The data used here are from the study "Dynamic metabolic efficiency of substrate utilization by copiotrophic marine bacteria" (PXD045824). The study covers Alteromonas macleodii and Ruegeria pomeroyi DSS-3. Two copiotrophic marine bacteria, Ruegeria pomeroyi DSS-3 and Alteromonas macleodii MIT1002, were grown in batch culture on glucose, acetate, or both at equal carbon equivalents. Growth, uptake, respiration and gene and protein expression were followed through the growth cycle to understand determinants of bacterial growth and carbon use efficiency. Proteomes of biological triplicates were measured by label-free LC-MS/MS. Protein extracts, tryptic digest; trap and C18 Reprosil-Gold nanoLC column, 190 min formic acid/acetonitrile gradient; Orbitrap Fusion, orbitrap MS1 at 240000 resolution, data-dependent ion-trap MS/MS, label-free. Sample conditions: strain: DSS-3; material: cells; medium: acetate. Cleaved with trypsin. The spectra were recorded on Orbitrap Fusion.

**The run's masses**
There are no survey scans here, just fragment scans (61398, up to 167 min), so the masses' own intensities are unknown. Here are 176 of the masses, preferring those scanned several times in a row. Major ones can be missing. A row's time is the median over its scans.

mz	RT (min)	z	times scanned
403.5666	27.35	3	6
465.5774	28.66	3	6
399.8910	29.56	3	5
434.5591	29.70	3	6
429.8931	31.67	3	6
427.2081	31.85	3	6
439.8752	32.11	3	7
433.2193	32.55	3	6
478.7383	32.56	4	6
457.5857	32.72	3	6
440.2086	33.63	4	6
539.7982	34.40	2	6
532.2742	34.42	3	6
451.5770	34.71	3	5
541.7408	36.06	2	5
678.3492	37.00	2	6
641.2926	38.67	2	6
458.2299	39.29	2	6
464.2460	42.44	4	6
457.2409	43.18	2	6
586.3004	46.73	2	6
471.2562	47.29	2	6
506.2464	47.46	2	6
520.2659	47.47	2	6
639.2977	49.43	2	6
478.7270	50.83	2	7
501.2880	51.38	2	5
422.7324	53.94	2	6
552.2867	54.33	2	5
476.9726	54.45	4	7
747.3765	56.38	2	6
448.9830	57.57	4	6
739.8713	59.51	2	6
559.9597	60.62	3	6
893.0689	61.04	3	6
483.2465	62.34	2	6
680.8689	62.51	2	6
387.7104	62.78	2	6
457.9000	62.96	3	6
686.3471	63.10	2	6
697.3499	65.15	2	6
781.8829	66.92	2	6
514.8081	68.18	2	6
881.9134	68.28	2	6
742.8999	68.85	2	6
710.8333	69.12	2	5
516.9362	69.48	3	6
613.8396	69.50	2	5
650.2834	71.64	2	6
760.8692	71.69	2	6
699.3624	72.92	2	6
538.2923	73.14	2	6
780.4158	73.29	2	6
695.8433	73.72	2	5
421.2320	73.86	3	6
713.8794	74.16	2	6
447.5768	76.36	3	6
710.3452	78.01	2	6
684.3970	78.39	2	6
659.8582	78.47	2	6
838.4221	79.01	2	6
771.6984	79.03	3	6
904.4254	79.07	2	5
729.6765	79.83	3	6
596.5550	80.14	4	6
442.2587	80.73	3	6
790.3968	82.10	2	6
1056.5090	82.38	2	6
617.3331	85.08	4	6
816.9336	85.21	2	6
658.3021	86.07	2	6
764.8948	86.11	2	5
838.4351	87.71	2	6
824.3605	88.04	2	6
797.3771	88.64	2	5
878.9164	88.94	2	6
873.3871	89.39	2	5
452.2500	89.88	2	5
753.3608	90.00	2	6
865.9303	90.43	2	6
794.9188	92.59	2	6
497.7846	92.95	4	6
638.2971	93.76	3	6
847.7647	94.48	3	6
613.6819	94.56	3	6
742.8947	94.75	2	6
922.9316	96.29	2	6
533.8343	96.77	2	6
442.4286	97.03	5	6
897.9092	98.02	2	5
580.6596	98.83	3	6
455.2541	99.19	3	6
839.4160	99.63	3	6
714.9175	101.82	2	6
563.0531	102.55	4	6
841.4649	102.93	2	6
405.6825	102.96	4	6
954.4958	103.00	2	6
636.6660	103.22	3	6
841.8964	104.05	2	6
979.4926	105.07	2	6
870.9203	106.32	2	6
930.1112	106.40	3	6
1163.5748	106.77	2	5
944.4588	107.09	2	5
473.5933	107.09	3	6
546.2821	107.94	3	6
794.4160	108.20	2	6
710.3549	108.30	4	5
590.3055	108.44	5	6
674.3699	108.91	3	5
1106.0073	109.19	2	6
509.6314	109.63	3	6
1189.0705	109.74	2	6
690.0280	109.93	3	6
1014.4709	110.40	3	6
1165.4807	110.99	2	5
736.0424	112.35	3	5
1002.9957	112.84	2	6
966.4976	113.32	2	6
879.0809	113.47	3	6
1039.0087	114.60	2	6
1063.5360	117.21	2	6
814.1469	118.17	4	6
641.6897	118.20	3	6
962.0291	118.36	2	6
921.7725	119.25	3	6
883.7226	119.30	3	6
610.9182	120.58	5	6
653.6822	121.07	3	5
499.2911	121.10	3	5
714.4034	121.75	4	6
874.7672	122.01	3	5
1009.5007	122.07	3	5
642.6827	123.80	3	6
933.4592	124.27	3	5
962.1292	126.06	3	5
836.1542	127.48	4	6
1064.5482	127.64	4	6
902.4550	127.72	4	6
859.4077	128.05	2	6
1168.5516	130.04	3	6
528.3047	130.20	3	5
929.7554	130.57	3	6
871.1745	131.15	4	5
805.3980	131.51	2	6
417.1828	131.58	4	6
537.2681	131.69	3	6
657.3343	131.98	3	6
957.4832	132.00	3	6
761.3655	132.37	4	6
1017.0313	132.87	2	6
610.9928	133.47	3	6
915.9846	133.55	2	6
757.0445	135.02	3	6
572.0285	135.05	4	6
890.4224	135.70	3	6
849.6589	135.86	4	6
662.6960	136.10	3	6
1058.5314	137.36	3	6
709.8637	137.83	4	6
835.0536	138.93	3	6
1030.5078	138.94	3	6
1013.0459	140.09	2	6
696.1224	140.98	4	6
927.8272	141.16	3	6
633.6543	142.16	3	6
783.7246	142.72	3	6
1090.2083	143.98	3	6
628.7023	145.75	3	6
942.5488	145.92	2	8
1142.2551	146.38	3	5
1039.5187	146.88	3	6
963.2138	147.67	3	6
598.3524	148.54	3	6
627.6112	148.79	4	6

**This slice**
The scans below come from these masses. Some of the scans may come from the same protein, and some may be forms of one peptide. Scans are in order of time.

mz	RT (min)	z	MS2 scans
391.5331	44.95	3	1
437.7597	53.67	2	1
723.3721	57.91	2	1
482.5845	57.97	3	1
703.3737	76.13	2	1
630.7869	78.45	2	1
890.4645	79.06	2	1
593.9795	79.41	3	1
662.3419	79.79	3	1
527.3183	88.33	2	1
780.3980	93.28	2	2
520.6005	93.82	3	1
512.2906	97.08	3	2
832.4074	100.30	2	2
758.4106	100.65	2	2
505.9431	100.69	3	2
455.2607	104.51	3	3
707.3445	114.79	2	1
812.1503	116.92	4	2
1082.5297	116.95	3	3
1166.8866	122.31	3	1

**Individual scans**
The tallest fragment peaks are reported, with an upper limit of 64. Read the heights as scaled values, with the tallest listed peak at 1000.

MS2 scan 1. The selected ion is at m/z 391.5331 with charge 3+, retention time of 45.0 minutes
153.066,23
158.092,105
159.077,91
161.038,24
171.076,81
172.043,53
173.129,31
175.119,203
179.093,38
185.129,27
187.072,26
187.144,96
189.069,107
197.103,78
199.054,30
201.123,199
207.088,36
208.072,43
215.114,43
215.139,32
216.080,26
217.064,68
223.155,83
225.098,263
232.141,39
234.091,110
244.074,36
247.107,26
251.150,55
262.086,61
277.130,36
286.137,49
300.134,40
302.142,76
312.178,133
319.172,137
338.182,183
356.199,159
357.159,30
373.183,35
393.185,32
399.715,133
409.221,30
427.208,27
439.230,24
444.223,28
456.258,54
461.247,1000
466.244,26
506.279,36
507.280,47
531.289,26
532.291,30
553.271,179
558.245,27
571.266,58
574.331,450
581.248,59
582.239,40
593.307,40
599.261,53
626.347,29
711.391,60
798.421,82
Fragment matches: 175.119: y1+, 232.141: y2+, 319.172: y3+, 461.247: y5+, 574.331: y6+, 711.391: y7+, 356.199: y7++, 798.421: y8+, 399.715: y8++, 456.258: y9++, 262.086: b2+, 599.261: b5+, 300.134: b5++, 158.092: y1-NH3+, 215.114: y2-NH3+, 373.183: y4-NH3+, 444.223: y5-NH3+, 244.074: b2-H2O+, 357.159: b3-H2O+, 581.248: b5-H2O+, 234.091: a2+, 571.266: a5+, 159.077: int(AS), 173.129: int(LS-CO), 185.129: int(IA), 187.144: int(TL-CO), 197.103: int(SH-CO), 201.123: int(LS), 207.088: int(SH-H2O), 215.139: int(TL), 223.155: int(HI-CO), 225.098: int(SH), 251.150: int(HI), 338.182: int(LSH), 409.221: int(SHIA), 439.230: int(TLSH)
First choice: C(+57.02)TLSHIAASGR (0.99)

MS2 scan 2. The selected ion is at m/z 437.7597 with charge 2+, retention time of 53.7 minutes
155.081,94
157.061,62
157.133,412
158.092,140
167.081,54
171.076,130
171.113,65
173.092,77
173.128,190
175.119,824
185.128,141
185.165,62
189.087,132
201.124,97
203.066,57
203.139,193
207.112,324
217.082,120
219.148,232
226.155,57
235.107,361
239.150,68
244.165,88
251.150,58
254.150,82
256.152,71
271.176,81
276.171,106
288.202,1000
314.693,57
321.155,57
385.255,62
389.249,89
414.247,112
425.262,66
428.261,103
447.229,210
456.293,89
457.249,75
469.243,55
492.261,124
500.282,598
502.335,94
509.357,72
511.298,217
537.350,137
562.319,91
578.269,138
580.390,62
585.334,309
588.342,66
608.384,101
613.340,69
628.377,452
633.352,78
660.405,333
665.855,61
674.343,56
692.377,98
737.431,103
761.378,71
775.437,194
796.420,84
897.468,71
Fragment matches: 175.119: y1+, 288.202: y2+, 500.282: y4+, 628.377: y5+, 314.693: y5++, 775.437: y6+, 158.092: y1-NH3+, 271.176: y2-NH3+, 219.148: a2+
First choice: VFKPDLR (0.99)

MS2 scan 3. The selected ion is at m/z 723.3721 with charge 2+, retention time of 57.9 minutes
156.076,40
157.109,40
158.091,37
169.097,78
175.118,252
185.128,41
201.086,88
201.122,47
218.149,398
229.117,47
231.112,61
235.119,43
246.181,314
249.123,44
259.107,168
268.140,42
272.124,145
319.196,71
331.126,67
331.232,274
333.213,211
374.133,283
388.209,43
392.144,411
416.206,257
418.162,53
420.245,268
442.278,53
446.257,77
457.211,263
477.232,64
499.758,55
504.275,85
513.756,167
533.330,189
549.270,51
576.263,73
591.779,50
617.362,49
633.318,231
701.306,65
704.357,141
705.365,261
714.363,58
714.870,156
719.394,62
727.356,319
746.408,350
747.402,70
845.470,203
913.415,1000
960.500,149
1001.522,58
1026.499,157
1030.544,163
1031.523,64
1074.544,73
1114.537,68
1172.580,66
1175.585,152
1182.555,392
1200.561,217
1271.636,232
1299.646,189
Fragment matches: 246.181: y2+, 333.213: y3+, 420.245: y4+, 533.330: y5+, 719.394: y7+, 1030.544: y10+, 416.206: b3+, 727.356: b6+, 913.415: b8+, 457.211: b8++, 1026.499: b9+, 513.756: b9++, 1200.561: b11+, 1299.646: b12+, 1182.555: b11-H2O+, 591.779: b11-H2O++, 388.209: a3+, 1271.636: a12+, 714.363: precursor-H2O++, 714.870: precursor-NH3++, 201.122: int(IS), 229.117: int(DI)
First choice: MQRPVDADISSVK (0.99)

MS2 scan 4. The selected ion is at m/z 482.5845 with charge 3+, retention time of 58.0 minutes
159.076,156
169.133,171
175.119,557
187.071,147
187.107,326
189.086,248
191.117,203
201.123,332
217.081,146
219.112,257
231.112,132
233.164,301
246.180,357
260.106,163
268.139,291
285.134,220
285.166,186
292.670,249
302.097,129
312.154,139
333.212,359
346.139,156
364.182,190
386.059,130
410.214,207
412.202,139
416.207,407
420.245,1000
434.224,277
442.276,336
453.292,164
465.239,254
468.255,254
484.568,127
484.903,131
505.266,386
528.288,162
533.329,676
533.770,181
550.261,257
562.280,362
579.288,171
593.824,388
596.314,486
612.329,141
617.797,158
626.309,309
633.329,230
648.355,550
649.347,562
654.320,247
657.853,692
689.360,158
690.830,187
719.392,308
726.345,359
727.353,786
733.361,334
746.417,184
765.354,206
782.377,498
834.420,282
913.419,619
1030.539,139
Same neutral mass as scan 3, at another charge and at about the same time. Recurring here: that scan's b6+, b8+, y2+, y3+, y4+, y5+, y7+ and y10+.
Fragment matches: 246.180: y2+, 333.212: y3+, 420.245: y4+, 533.329: y5+, 648.355: y6+, 719.392: y7+, 834.420: y8+, 1030.539: y10+, 593.824: y11++, 657.853: y12++, 260.106: b2+, 416.207: b3+, 612.329: b5+, 727.353: b6+, 364.182: b6++, 913.419: b8+, 159.076: int(DA-CO), 187.071: int(DA), 187.107: int(SV), 201.123: int(IS), 285.166: int(QR), 302.097: int(DAD), 312.154: int(PVD), 468.255: int(RPVD)
First choice: MQRPVDADISSVK (0.99)

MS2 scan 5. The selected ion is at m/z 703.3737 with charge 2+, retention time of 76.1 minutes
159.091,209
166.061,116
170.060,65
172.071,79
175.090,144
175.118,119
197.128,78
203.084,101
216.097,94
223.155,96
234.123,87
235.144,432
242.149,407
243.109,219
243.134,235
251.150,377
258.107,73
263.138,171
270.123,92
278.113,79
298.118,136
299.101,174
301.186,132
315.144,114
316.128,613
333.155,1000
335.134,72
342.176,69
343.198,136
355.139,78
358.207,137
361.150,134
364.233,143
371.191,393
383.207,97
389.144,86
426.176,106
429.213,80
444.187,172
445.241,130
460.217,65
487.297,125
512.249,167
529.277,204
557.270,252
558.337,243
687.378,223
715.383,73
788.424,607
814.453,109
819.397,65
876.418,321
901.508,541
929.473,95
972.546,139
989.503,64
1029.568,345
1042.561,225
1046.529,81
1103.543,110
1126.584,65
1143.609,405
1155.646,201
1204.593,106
Fragment matches: 175.118: y1+, 487.297: y5+, 558.337: y6+, 687.378: y7+, 788.424: y8+, 901.508: y9+, 972.546: y10+, 1029.568: y11+, 1143.609: y12+, 263.138: b2+, 1126.584: y12-NH3+, 235.144: a2+, 242.149: int(GAL), 243.109: int(NGA), 258.107: int(EAG), 335.134: int(YNG), 343.198: int(GALT), 371.191: int(EAGL)
First choice: VYNGALTEAGLAAR (0.99)
Looks chimeric with: AMTGGLGSTWSGPGK/2 at m/z 703.84, with 203.084: b2+, 301.186: y3+, 358.207: y4+, 445.241: y5+, 819.397: y8+, 876.418: y9+, 989.503: y10+, 1046.529: y11+, 1103.543: y12+, 1204.593: y13+

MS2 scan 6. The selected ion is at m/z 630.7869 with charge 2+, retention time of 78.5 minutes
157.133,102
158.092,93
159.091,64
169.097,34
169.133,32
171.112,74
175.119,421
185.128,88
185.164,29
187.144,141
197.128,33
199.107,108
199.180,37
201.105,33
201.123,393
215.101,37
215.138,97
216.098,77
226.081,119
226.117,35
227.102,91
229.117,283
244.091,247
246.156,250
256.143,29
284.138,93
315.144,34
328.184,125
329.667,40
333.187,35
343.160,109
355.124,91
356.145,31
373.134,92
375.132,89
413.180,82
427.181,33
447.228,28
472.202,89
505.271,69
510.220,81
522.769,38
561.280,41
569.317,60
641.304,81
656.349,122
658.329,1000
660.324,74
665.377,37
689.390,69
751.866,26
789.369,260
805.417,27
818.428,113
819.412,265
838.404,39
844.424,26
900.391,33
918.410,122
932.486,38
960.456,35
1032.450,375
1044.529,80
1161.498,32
Fragment matches: 175.119: y1+, 246.156: y2+, 561.280: y4+, 658.329: y5+, 329.667: y5++, 789.369: y6+, 918.410: y7+, 1032.450: y8+, 1161.498: y9+, 229.117: b2+, 343.160: b3+, 472.202: b4+, 158.092: y1-NH3+, 641.304: y5-NH3+, 900.391: y7-H2O+, 201.123: a2+, 216.098: int(EN-CO), 226.081: int(EN-H2O), 244.091: int(EN), 256.143: int(PW-CO), 284.138: int(PW), 355.124: int(ENE-H2O), 373.134: int(ENE), 375.132: int(NEM), 413.180: int(PWE), 159.091: Imm-W
First choice: VENEMPWEAR (0.99)
Looks chimeric with: VDLIYSGLSHR/2 at m/z 630.34, with 215.101: b2+, 328.184: b3+, 569.317: y5+, 656.349: y6+, 819.412: y7+, 932.486: y8+

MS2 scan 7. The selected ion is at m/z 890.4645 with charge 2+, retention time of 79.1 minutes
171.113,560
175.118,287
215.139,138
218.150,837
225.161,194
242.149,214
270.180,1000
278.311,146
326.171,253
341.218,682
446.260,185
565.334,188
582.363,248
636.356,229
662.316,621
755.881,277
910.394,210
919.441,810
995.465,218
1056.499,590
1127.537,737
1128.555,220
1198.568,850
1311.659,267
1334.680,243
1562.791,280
Fragment matches: 218.150: y2+, 446.260: y4+, 919.441: y9+, 1056.499: y10+, 1127.537: y11+, 1198.568: y12+, 1311.659: y13+, 755.881: y15++, 171.113: b2+, 270.180: b3+, 341.218: b4+, 582.363: b6+, 1334.680: b14+, 1562.791: b16+, 565.334: b6-NH3+, 242.149: int(QL)
First choice: GLVAQLAAHGATEDEVAK (0.99)

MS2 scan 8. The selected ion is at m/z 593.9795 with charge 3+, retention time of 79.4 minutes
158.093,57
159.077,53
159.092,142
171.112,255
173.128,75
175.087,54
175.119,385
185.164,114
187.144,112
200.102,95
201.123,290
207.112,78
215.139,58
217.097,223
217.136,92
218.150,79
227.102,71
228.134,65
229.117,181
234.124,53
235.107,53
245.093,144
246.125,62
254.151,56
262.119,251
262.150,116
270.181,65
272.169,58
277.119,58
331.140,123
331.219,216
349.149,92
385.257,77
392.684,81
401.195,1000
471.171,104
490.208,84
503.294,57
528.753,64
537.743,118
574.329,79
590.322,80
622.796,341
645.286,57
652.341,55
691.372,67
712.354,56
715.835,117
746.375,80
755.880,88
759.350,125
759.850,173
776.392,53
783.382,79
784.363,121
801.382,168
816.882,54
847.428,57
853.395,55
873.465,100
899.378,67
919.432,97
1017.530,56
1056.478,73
Same neutral mass as scan 7, at another charge and at about the same time. Shared peaks include scan 7's b2+, b3+, y2+, y9+ and y15++.
Fragment matches: 218.150: y2+, 919.432: y9+, 528.753: y10++, 755.880: y15++, 171.112: b2+, 270.181: b3+, 201.123: y2-NH3+
First choice: GLVAQLAAHGATEDEVAK (0.90)
Looks chimeric with: VAGITPEIMEK/2 at m/z 594.32, with 228.134: b3+, 746.375: y6+, 847.428: y7+, 1017.530: y9+

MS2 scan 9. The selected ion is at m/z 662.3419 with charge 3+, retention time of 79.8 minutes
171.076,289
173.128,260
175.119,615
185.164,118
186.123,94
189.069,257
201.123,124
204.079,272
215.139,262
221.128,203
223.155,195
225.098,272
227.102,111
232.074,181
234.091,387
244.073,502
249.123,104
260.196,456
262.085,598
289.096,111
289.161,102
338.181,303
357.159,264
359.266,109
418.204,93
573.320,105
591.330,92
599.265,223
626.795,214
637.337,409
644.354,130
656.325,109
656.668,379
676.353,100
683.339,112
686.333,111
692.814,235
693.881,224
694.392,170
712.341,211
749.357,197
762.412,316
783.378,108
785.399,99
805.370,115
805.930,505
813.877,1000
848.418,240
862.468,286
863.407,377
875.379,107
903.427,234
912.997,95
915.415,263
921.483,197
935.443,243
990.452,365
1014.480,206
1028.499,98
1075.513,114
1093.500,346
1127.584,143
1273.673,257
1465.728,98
Relative to scan 1, this peptide measures about 812.43 Da heavier. The peaks in common include scan 1's b2+ and b5+. Moved by the same mass, divided by the ion's charge: scan 1's y5+ to 1273.673 (y12+ here), y7++ to 762.412 (y14++ here), y8++ to 805.930 (y15++ here), y9++ to 862.468 (y16++ here).
Fragment matches: 260.196: y2+, 359.266: y3+, 1273.673: y12+, 637.337: y12++, 693.881: y13++, 762.412: y14++, 805.930: y15++, 862.468: y16++, 912.997: y17++, 262.085: b2+, 599.265: b5+, 712.341: b6+, 783.378: b7+, 692.814: b13++, 749.357: b14++, 813.877: b15++, 863.407: b16++, 244.073: b2-H2O+, 357.159: b3-H2O+, 626.795: b12-NH3++, 805.370: b15-NH3++, 234.091: a2+, 656.668: precursor-NH3+++, 173.128: int(LS-CO), 201.123: int(LS), 215.139: int(TL), 225.098: int(SH), 338.181: int(LSH)
First choice: C(+57.02)TLSHIAASGRDDIEVIK (0.99)

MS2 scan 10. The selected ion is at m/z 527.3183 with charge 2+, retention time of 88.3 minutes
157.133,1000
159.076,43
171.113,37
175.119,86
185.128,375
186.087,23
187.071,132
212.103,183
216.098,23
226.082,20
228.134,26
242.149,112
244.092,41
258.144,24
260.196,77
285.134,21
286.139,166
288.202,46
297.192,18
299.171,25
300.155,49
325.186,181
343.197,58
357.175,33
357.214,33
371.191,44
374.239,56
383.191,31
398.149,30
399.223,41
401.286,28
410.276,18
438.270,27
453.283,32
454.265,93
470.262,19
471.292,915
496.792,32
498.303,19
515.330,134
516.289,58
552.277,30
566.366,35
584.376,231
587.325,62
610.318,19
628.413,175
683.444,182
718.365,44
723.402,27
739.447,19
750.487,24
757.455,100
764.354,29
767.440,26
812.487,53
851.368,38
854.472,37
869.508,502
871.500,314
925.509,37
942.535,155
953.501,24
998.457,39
Fragment matches: 260.196: y2+, 374.239: y3+, 471.292: y4+, 584.376: y5+, 683.444: y6+, 812.487: y7+, 869.508: y8+, 185.128: b2+, 242.149: b3+, 371.191: b4+, 470.262: b5+, 357.214: y3-NH3+, 453.283: y4-H2O+, 454.265: y4-NH3+, 157.133: a2+, 343.197: a4+, 159.076: int(GE-CO), 171.113: int(LG), 187.071: int(GE), 212.103: int(PN), 228.134: int(NL), 286.139: int(GEV), 300.155: int(LGE), 325.186: int(LPN), 399.223: int(LGEV), 438.270: int(LPNL)
First choice: ALGEVLPNLK (0.99)
Looks chimeric with: LAGGKPLLLMAGGQVR/3 at m/z 527.65, with 175.119: y1+, 299.171: b4+, 516.289: y5+, 587.325: y6+, 718.365: y7+, 750.487: b8+

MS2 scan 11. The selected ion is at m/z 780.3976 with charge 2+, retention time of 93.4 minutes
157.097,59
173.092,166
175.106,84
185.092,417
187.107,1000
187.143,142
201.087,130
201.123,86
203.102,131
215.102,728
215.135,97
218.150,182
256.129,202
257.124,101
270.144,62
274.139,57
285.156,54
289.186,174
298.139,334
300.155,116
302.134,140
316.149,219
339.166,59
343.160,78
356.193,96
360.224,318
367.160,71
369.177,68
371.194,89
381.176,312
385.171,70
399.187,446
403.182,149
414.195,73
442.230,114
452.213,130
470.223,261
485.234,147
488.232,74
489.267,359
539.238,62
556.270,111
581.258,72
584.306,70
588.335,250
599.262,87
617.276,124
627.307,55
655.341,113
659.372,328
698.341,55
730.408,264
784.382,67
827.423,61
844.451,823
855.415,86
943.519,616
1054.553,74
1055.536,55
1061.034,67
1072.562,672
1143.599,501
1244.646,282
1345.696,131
Fragment matches: 218.150: y2+, 289.186: y3+, 360.224: y4+, 489.267: y5+, 588.335: y6+, 659.372: y7+, 730.408: y8+, 844.451: y9+, 943.519: y10+, 1072.562: y11+, 1143.599: y12+, 1244.646: y13+, 1345.696: y14+, 215.102: b2+, 316.149: b3+, 488.232: b5+, 617.276: b6+, 201.123: y2-NH3+, 827.423: y9-NH3+, 1054.553: y11-H2O+, 1055.536: y11-NH3+, 298.139: b3-H2O+, 399.187: b4-H2O+, 470.223: b5-H2O+, 599.262: b6-H2O+, 698.341: b7-H2O+, 187.107: a2+, 173.092: int(TA), 175.106: int(TT-CO), 185.092: int(TT-H2O), 201.087: int(AE), 203.102: int(TT), 256.129: int(TTA-H2O), 257.124: int(NAA), 274.139: int(TTA), 285.156: int(VNA), 300.155: int(AEV), 302.134: int(TAE), 343.160: int(EVN), 356.193: int(VNAA), 371.194: int(AAVE), 403.182: int(TTAE), 414.195: int(AEVN)
First choice: DVTTAEVNAAVEAAAK (0.99)

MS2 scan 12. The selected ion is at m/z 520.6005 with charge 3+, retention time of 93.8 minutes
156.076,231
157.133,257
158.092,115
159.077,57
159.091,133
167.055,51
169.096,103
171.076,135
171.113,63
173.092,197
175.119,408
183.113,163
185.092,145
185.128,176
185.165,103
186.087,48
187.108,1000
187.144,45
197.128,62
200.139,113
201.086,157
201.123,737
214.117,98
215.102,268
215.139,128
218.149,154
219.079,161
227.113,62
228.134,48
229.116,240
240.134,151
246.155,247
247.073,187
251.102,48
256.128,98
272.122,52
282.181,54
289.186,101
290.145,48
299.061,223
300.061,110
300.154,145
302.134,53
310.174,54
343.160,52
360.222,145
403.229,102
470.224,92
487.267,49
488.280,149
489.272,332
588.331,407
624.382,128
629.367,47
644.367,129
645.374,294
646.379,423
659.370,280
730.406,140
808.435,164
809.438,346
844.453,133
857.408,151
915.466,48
Same neutral mass as scan 11, at another charge and at about the same time. The peaks in common include that scan's b2+, y2+, y3+, y4+, y6+, y7+, y8+ and y9+.
Fragment matches: 218.149: y2+, 289.186: y3+, 360.222: y4+, 588.331: y6+, 659.370: y7+, 730.406: y8+, 844.453: y9+, 215.102: b2+, 200.139: y2-H2O+, 201.123: y2-NH3+, 470.224: b5-H2O+, 187.108: a2+, 214.117: int(AAA), 272.122: int(EAA), 300.154: int(AEV), 302.134: int(TAE), 343.160: int(EVN)
First choice: DVTTAEVNAAVEAAAK (0.99)

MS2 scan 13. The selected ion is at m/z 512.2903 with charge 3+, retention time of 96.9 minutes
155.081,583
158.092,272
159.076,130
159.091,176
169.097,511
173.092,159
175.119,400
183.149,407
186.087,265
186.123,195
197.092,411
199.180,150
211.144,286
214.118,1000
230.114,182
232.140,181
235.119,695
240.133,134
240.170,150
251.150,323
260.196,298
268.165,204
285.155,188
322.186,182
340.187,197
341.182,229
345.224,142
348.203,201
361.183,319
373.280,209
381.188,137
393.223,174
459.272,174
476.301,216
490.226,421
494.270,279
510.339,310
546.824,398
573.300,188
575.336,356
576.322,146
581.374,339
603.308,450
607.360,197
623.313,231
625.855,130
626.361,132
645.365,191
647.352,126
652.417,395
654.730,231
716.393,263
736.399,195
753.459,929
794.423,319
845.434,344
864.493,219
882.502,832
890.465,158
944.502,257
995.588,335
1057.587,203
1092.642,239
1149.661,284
Fragment matches: 260.196: y2+, 373.280: y3+, 510.339: y4+, 581.374: y5+, 652.417: y6+, 753.459: y7+, 882.502: y8+, 995.588: y9+, 1092.642: y10+, 546.824: y10++, 1149.661: y11+, 575.336: y11++, 625.855: y12++, 214.118: b2+, 285.155: b3+, 864.493: y8-H2O+, 197.092: b2-NH3+, 186.123: a2+, 230.114: int(ATG), 268.165: int(GPL), 322.186: int(AHL), 340.187: int(PLE), 381.188: int(TAAH), 393.223: int(AAHL), 626.361: y12++ iso1
First choice: VNATGPLETAAHLIK (0.99)

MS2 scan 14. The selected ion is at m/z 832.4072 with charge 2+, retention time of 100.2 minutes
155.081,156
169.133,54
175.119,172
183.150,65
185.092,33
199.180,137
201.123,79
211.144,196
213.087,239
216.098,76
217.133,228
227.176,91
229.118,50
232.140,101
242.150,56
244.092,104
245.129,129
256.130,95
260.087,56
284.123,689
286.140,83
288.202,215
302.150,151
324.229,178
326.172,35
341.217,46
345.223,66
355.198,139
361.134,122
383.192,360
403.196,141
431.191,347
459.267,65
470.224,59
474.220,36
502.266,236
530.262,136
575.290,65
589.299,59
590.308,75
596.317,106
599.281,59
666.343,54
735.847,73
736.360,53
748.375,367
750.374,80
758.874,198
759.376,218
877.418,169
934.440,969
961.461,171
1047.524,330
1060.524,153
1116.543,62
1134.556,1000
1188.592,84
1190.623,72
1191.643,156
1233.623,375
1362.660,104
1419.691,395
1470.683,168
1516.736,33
Fragment matches: 175.119: y1+, 232.140: y2+, 345.223: y3+, 459.267: y4+, 590.308: y5+, 748.375: y7+, 877.418: y8+, 934.440: y9+, 1047.524: y10+, 1134.556: y11+, 1233.623: y12+, 1362.660: y13+, 1419.691: y14+, 1516.736: y15+, 758.874: y15++, 245.129: b2+, 302.150: b3+, 431.191: b4+, 530.262: b5+, 1116.543: y11-H2O+, 599.281: b6-H2O+, 217.133: a2+, 403.196: a4+, 502.266: a5+, 155.081: int(PG), 201.123: int(SL), 229.118: int(EV), 244.092: int(GEG), 284.123: int(PGE), 286.140: int(GEV), 383.192: int(PGEV), 470.224: int(PGEVS), 759.376: y15++ iso1
First choice: FPGEVSLGEGTMNLGR (0.99)

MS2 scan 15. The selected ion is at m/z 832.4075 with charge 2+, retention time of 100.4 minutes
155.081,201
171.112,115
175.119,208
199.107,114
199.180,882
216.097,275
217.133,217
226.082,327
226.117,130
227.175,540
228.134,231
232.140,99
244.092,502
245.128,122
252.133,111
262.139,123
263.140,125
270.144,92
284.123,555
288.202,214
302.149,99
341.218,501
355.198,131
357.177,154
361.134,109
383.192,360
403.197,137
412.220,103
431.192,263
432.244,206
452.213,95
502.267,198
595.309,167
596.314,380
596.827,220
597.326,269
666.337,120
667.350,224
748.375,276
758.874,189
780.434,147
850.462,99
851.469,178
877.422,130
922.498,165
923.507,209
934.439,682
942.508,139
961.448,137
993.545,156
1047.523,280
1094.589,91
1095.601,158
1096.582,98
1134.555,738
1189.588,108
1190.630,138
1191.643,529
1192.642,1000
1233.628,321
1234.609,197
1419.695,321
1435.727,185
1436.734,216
The same precursor as scan 14 and at about the same time. The peaks in common include that scan's y7+, y8+, y9+, y10+, y11+, y12+, y14+ and y15++.
Fragment matches: 175.119: y1+, 232.140: y2+, 748.375: y7+, 877.422: y8+, 934.439: y9+, 1047.523: y10+, 1134.555: y11+, 1233.628: y12+, 1419.695: y14+, 758.874: y15++, 245.128: b2+, 302.149: b3+, 431.192: b4+, 217.133: a2+, 403.197: a4+, 226.082: int(GEG-H2O), 244.092: int(GEG), 284.123: int(PGE), 357.177: int(LGEG), 383.192: int(PGEV)
First choice: FPGEVSLGEGTMNLGR (0.99)

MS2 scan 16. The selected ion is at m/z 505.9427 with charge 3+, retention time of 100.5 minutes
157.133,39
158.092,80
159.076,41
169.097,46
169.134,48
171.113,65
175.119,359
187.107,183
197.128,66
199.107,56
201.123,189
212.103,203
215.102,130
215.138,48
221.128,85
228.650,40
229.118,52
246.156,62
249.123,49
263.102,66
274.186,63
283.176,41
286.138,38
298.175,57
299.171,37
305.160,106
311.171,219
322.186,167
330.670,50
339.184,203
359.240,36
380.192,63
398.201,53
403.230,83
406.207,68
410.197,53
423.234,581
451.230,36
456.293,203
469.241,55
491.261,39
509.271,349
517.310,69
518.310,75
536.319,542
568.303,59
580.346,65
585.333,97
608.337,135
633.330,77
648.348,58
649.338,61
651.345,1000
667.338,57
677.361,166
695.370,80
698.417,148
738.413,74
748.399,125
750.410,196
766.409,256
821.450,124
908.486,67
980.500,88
Fragment matches: 175.119: y1+, 322.186: y2+, 423.234: y3+, 536.319: y4+, 651.345: y5+, 750.410: y6+, 821.450: y7+, 908.486: y8+, 197.128: b2+, 298.175: b3+, 509.271: b5+, 608.337: b6+, 695.370: b7+, 766.409: b8+, 980.500: b10+, 158.092: y1-NH3+, 305.160: y2-NH3+, 406.207: y3-NH3+, 518.310: y4-H2O+, 633.330: y5-H2O+, 491.261: b5-H2O+, 677.361: b7-H2O+, 748.399: b8-H2O+, 169.134: a2+, 580.346: a6+, 738.413: a8+, 159.076: int(SA), 169.097: int(VS-H2O), 171.113: int(AV), 187.107: int(VS), 199.107: int(PT), 201.123: int(DL-CO), 212.103: int(PN), 215.102: int(VD), 215.138: int(LT), 221.128: int(TF-CO), 229.118: int(DL), 249.123: int(TF), 286.138: int(AVD), 311.171: int(PNV), 398.201: int(PNVS), 469.241: int(PNVSA)
First choice: VPTPNVSAVDLTFR (0.99)

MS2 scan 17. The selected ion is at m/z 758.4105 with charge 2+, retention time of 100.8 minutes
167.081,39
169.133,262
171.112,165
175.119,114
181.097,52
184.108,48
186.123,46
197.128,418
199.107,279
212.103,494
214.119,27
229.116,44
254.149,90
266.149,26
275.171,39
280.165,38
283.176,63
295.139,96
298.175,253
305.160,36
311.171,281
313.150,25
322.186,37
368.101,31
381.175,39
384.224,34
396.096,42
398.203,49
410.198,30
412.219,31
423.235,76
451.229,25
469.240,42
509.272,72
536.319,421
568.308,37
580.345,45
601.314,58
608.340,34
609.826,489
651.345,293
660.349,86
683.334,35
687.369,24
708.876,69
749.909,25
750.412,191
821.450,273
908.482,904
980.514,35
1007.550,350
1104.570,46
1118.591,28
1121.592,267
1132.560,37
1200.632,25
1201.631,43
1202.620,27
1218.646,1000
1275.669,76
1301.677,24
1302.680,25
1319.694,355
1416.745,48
The same neutral mass as scan 16, in a different charge state and at about the same time. Shared peaks include scan 16's y1+, y2+, y3+, y4+, y5+, y6+, y7+ and y8+.
Fragment matches: 175.119: y1+, 322.186: y2+, 423.235: y3+, 536.319: y4+, 651.345: y5+, 750.412: y6+, 821.450: y7+, 908.482: y8+, 1007.550: y9+, 1121.592: y10+, 1218.646: y11+, 609.826: y11++, 1319.694: y12+, 660.349: y12++, 1416.745: y13+, 708.876: y13++, 197.128: b2+, 298.175: b3+, 509.272: b5+, 608.340: b6+, 305.160: y2-NH3+, 1104.570: y10-NH3+, 1200.632: y11-H2O+, 601.314: y11-NH3++, 1301.677: y12-H2O+, 280.165: b3-H2O+, 169.133: a2+, 580.345: a6+, 171.112: int(AV), 181.097: int(PT-H2O), 184.108: int(PN-CO), 186.123: int(NV-CO), 199.107: int(PT), 212.103: int(PN), 214.119: int(NV), 229.116: int(DL), 295.139: int(TPN-H2O), 311.171: int(PNV), 313.150: int(TPN), 398.203: int(PNVS), 412.219: int(TPNV), 469.240: int(PNVSA), 568.308: int(PNVSAV), 1302.680: y12-H2O+ iso1
First choice: VPTPNVSAVDLTFR (0.99)

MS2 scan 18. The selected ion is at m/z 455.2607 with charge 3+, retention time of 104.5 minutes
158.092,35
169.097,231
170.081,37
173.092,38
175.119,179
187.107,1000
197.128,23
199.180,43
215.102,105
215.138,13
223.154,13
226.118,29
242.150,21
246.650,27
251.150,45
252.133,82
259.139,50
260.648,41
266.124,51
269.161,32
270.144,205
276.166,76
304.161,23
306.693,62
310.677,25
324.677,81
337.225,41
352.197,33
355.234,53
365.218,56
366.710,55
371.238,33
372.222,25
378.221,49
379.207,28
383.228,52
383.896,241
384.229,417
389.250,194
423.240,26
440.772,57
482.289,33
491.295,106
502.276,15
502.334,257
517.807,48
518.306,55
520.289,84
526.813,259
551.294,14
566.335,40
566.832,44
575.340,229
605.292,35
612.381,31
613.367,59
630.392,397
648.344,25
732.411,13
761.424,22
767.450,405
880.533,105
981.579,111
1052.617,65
Fragment matches: 175.119: y1+, 276.166: y2+, 389.250: y3+, 502.334: y4+, 630.392: y5+, 767.450: y6+, 384.229: y6++, 880.533: y7+, 440.772: y7++, 981.579: y8+, 491.295: y8++, 1052.617: y9+, 526.813: y9++, 575.340: y10++, 383.896: y10+++, 215.102: b2+, 158.092: y1-NH3+, 259.139: y2-NH3+, 371.238: y3-H2O+, 372.222: y3-NH3+, 612.381: y5-H2O+, 613.367: y5-NH3+, 306.693: y5-H2O++, 482.289: y8-H2O++, 517.807: y9-H2O++, 566.335: y10-H2O++, 187.107: a2+, 169.097: int(PA), 173.092: int(AT), 197.128: int(VP), 215.138: int(TL), 223.154: int(LH-CO), 242.150: int(QL), 251.150: int(LH), 252.133: int(PAT-H2O), 266.124: int(HQ), 270.144: int(PAT), 352.197: int(TLH), 355.234: int(QLL), 379.207: int(LHQ), 383.228: int(PATL), 520.289: int(PATLH), 648.344: int(PATLHQ), 518.306: y9-H2O++ iso1, 566.832: y10-H2O++ iso1
First choice: DVPATLHQLLTR (0.99)

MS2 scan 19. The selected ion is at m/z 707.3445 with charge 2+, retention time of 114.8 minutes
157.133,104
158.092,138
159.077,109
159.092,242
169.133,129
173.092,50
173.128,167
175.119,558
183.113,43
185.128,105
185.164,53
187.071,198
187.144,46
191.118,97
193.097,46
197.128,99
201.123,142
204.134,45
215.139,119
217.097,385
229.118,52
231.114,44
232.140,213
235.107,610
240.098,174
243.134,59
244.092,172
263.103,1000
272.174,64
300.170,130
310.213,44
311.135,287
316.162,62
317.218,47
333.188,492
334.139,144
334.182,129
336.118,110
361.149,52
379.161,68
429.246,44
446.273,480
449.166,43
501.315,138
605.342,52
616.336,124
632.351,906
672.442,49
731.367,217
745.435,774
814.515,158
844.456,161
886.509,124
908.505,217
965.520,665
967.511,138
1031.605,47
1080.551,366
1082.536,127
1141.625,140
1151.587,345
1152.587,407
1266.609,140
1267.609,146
Fragment matches: 175.119: y1+, 232.140: y2+, 333.188: y3+, 446.273: y4+, 632.351: y5+, 745.435: y6+, 908.505: y7+, 965.520: y8+, 1080.551: y9+, 1151.587: y10+, 1266.609: y11+, 263.103: b2+, 334.139: b3+, 449.166: b4+, 158.092: y1-NH3+, 316.162: y3-NH3+, 429.246: y4-NH3+, 235.107: a2+, 159.077: int(TG), 187.071: int(DA), 187.144: int(IT-CO), 197.128: int(IT-H2O), 215.139: int(IT), 244.092: int(ADG), 272.174: int(LW-CO), 300.170: int(LW), 336.118: int(DGY), 159.092: Imm-W, 1152.587: y10+ iso1, 1267.609: y11+ iso1
First choice: FDADGYLWITGR (0.99)

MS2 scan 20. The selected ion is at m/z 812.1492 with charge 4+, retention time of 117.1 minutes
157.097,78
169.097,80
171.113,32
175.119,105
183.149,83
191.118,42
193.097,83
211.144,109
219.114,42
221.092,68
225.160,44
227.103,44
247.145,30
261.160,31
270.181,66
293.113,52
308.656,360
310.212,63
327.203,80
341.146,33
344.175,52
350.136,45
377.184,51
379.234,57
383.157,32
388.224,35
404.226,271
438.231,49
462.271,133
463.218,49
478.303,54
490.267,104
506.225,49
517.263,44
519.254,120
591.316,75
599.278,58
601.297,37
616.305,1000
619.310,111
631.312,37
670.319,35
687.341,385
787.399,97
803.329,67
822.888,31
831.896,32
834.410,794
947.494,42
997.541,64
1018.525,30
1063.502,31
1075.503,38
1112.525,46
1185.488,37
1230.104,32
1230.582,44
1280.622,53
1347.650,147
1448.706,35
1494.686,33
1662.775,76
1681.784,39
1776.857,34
Fragment matches: 175.119: y1+, 404.226: y3+, 519.254: y4+, 616.305: y5+, 308.656: y5++, 687.341: y6+, 344.175: y6++, 834.410: y7+, 947.494: y8+, 1347.650: y12+, 1448.706: y13+, 1075.503: y19++, 1230.104: y22++, 157.097: b2+, 270.181: b3+, 327.203: b4+, 490.267: b5+, 619.310: b6+, 787.399: b8+, 997.541: b10+, 599.278: y5-NH3+, 670.319: y6-NH3+, 1681.784: y15-H2O+, 601.297: b6-H2O+, 462.271: a5+, 591.316: a6+, 169.097: int(PA), 171.113: int(LG), 183.149: int(PL-CO), 191.118: int(FA-CO), 193.097: int(GY-CO), 211.144: int(PL), 219.114: int(FA), 221.092: int(GY), 227.103: int(EP), 261.160: int(IF), 293.113: int(YE), 310.212: int(PLV), 341.146: int(PDQ), 350.136: int(GYE), 379.234: int(PAPL), 463.218: int(LGYE), 478.303: int(PAPLV)
First choice: GVLGYEPAPLVSTDFNHTPESSIFAPDQTR (0.99)

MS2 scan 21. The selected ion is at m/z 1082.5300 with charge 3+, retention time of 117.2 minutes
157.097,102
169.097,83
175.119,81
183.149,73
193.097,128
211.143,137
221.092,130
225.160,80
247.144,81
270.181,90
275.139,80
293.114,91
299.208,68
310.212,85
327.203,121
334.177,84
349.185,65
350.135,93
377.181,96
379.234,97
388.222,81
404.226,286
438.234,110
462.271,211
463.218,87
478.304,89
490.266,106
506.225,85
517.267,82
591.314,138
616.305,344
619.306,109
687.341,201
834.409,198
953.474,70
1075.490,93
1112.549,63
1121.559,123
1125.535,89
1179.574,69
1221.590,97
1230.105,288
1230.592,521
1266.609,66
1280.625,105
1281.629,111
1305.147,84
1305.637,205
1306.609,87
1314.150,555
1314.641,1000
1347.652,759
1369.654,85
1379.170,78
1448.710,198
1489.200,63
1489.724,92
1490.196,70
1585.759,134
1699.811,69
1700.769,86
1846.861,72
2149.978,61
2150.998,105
The same neutral mass as scan 20, in a different charge state and at about the same time. Recurring here: scan 20's y3+, y5+, y6+, y7+, y12+, y13+, y19++ and y22++.
Fragment matches: 175.119: y1+, 404.226: y3+, 616.305: y5+, 687.341: y6+, 834.409: y7+, 1121.559: y10+, 1347.652: y12+, 1448.710: y13+, 1585.759: y14+, 1699.811: y15+, 1846.861: y16+, 2149.978: y19+, 1075.490: y19++, 1230.105: y22++, 1314.150: y24++, 157.097: b2+, 270.181: b3+, 327.203: b4+, 490.266: b5+, 619.306: b6+, 1221.590: y22-NH3++, 1305.147: y24-H2O++, 1305.637: y24-NH3++, 1369.654: y25-H2O++, 299.208: a4+, 462.271: a5+, 591.314: a6+, 169.097: int(PA), 183.149: int(PL-CO), 193.097: int(GY-CO), 211.143: int(PL), 221.092: int(GY), 293.114: int(YE), 310.212: int(PLV), 334.177: int(LGY), 350.135: int(GYE), 379.234: int(PAPL), 463.218: int(LGYE), 478.304: int(PAPLV), 1314.641: y24++ iso1, 2150.998: y19+ iso1
First choice: GVLGYEPAPLVSTDFNHTPESSIFAPDQTR (0.99)

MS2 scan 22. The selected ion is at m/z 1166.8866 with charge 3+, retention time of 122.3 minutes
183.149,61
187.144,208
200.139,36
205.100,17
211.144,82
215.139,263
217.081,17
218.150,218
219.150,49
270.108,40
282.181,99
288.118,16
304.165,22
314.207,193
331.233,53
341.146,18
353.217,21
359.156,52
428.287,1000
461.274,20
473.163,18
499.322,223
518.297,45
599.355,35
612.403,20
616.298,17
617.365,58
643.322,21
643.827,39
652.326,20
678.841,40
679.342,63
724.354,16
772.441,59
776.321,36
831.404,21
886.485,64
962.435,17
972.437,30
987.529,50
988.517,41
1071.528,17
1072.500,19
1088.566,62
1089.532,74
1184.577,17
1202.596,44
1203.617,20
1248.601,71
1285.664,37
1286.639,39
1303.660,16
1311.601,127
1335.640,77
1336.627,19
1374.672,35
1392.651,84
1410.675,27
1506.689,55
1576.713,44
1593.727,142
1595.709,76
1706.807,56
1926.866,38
Fragment matches: 218.150: y2+, 331.233: y3+, 428.287: y4+, 499.322: y5+, 612.403: y6+, 772.441: y7+, 886.485: y8+, 987.529: y9+, 1088.566: y10+, 1248.601: y11+, 1335.640: y12+, 1392.651: y13+, 1506.689: y14+, 1593.727: y15+, 1706.807: y16+, 215.139: b2+, 314.207: b3+, 461.274: b4+, 518.297: b5+, 617.365: b6+, 1089.532: b10+, 1202.596: b11+, 1303.660: b12+, 1374.672: b13+, 200.139: y2-H2O+, 616.298: y11-NH3++, 1576.713: y15-NH3+, 599.355: b6-H2O+, 1071.528: b10-H2O+, 1072.500: b10-NH3+, 1184.577: b11-H2O+, 1285.664: b12-H2O+, 1286.639: b12-NH3+, 187.144: a2+, 183.149: int(PL-CO), 211.144: int(PL), 217.081: int(DT), 270.108: int(ADT-H2O), 282.181: int(LAP), 288.118: int(ADT), 304.165: int(VFG), 353.217: int(APLA), 359.156: int(TAAD), 473.163: int(NDDQ)
First choice: TIVFGVNDDQLTAADTMISNGSC(+57.02)TTNC(+57.02)LAPLAK (0.99)

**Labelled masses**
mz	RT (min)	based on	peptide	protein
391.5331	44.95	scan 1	C(+57.02)TLSHIAASGR	gap-3
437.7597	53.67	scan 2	VFKPDLR	AMP-binding enzyme (Q5LP47)
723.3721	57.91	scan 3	MQRPVDADISSVK	AMP-binding enzyme (Q5LP47)
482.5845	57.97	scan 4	MQRPVDADISSVK	AMP-binding enzyme (Q5LP47)
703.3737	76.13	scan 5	VYNGALTEAGLAAR	AMP-binding enzyme (Q5LP47)
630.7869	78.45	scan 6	VENEMPWEAR	AMP-binding enzyme (Q5LP47)
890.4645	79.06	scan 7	GLVAQLAAHGATEDEVAK	AMP-binding enzyme (Q5LP47)
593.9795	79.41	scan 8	GLVAQLAAHGATEDEVAK	AMP-binding enzyme (Q5LP47)
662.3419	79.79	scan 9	C(+57.02)TLSHIAASGRDDIEVIK	gap-3
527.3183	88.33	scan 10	ALGEVLPNLK	gap-3
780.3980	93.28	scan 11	DVTTAEVNAAVEAAAK	gap-3
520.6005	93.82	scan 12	DVTTAEVNAAVEAAAK	gap-3
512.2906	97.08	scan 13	VNATGPLETAAHLIK	gap-3
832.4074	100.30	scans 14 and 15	FPGEVSLGEGTMNLGR	gap-3
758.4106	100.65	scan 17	VPTPNVSAVDLTFR	gap-3
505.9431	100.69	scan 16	VPTPNVSAVDLTFR	gap-3
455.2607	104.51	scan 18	DVPATLHQLLTR	AMP-binding enzyme (Q5LP47)
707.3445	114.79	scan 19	FDADGYLWITGR	AMP-binding enzyme (Q5LP47)
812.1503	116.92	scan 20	GVLGYEPAPLVSTDFNHTPESSIFAPDQTR	gap-3
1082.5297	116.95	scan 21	GVLGYEPAPLVSTDFNHTPESSIFAPDQTR	gap-3
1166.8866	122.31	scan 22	TIVFGVNDDQLTAADTMISNGSC(+57.02)TTNC(+57.02)LAPLAK	gap-3

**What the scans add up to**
- Scans 1, 9, 10, 11, 12, 13, 14, 15, 16, 17, 20, 21 and 22: 9 peptides of Glyceraldehyde-3-phosphate dehydrogenase, type I (gap-3, Q5LRD1). These scans cover residues 16-48, 56-71, 129-161, 214-223, 233-246, 250-265 and 270-299 of its 333 residues.
- Scans 2, 3, 4, 5, 6, 7, 8, 18 and 19: 7 peptides of AMP-binding enzyme (SPO3003, Q5LP47). These scans cover residues 12-33, 327-339, 458-469, 562-568, 575-588 and 599-616 of its 629 residues.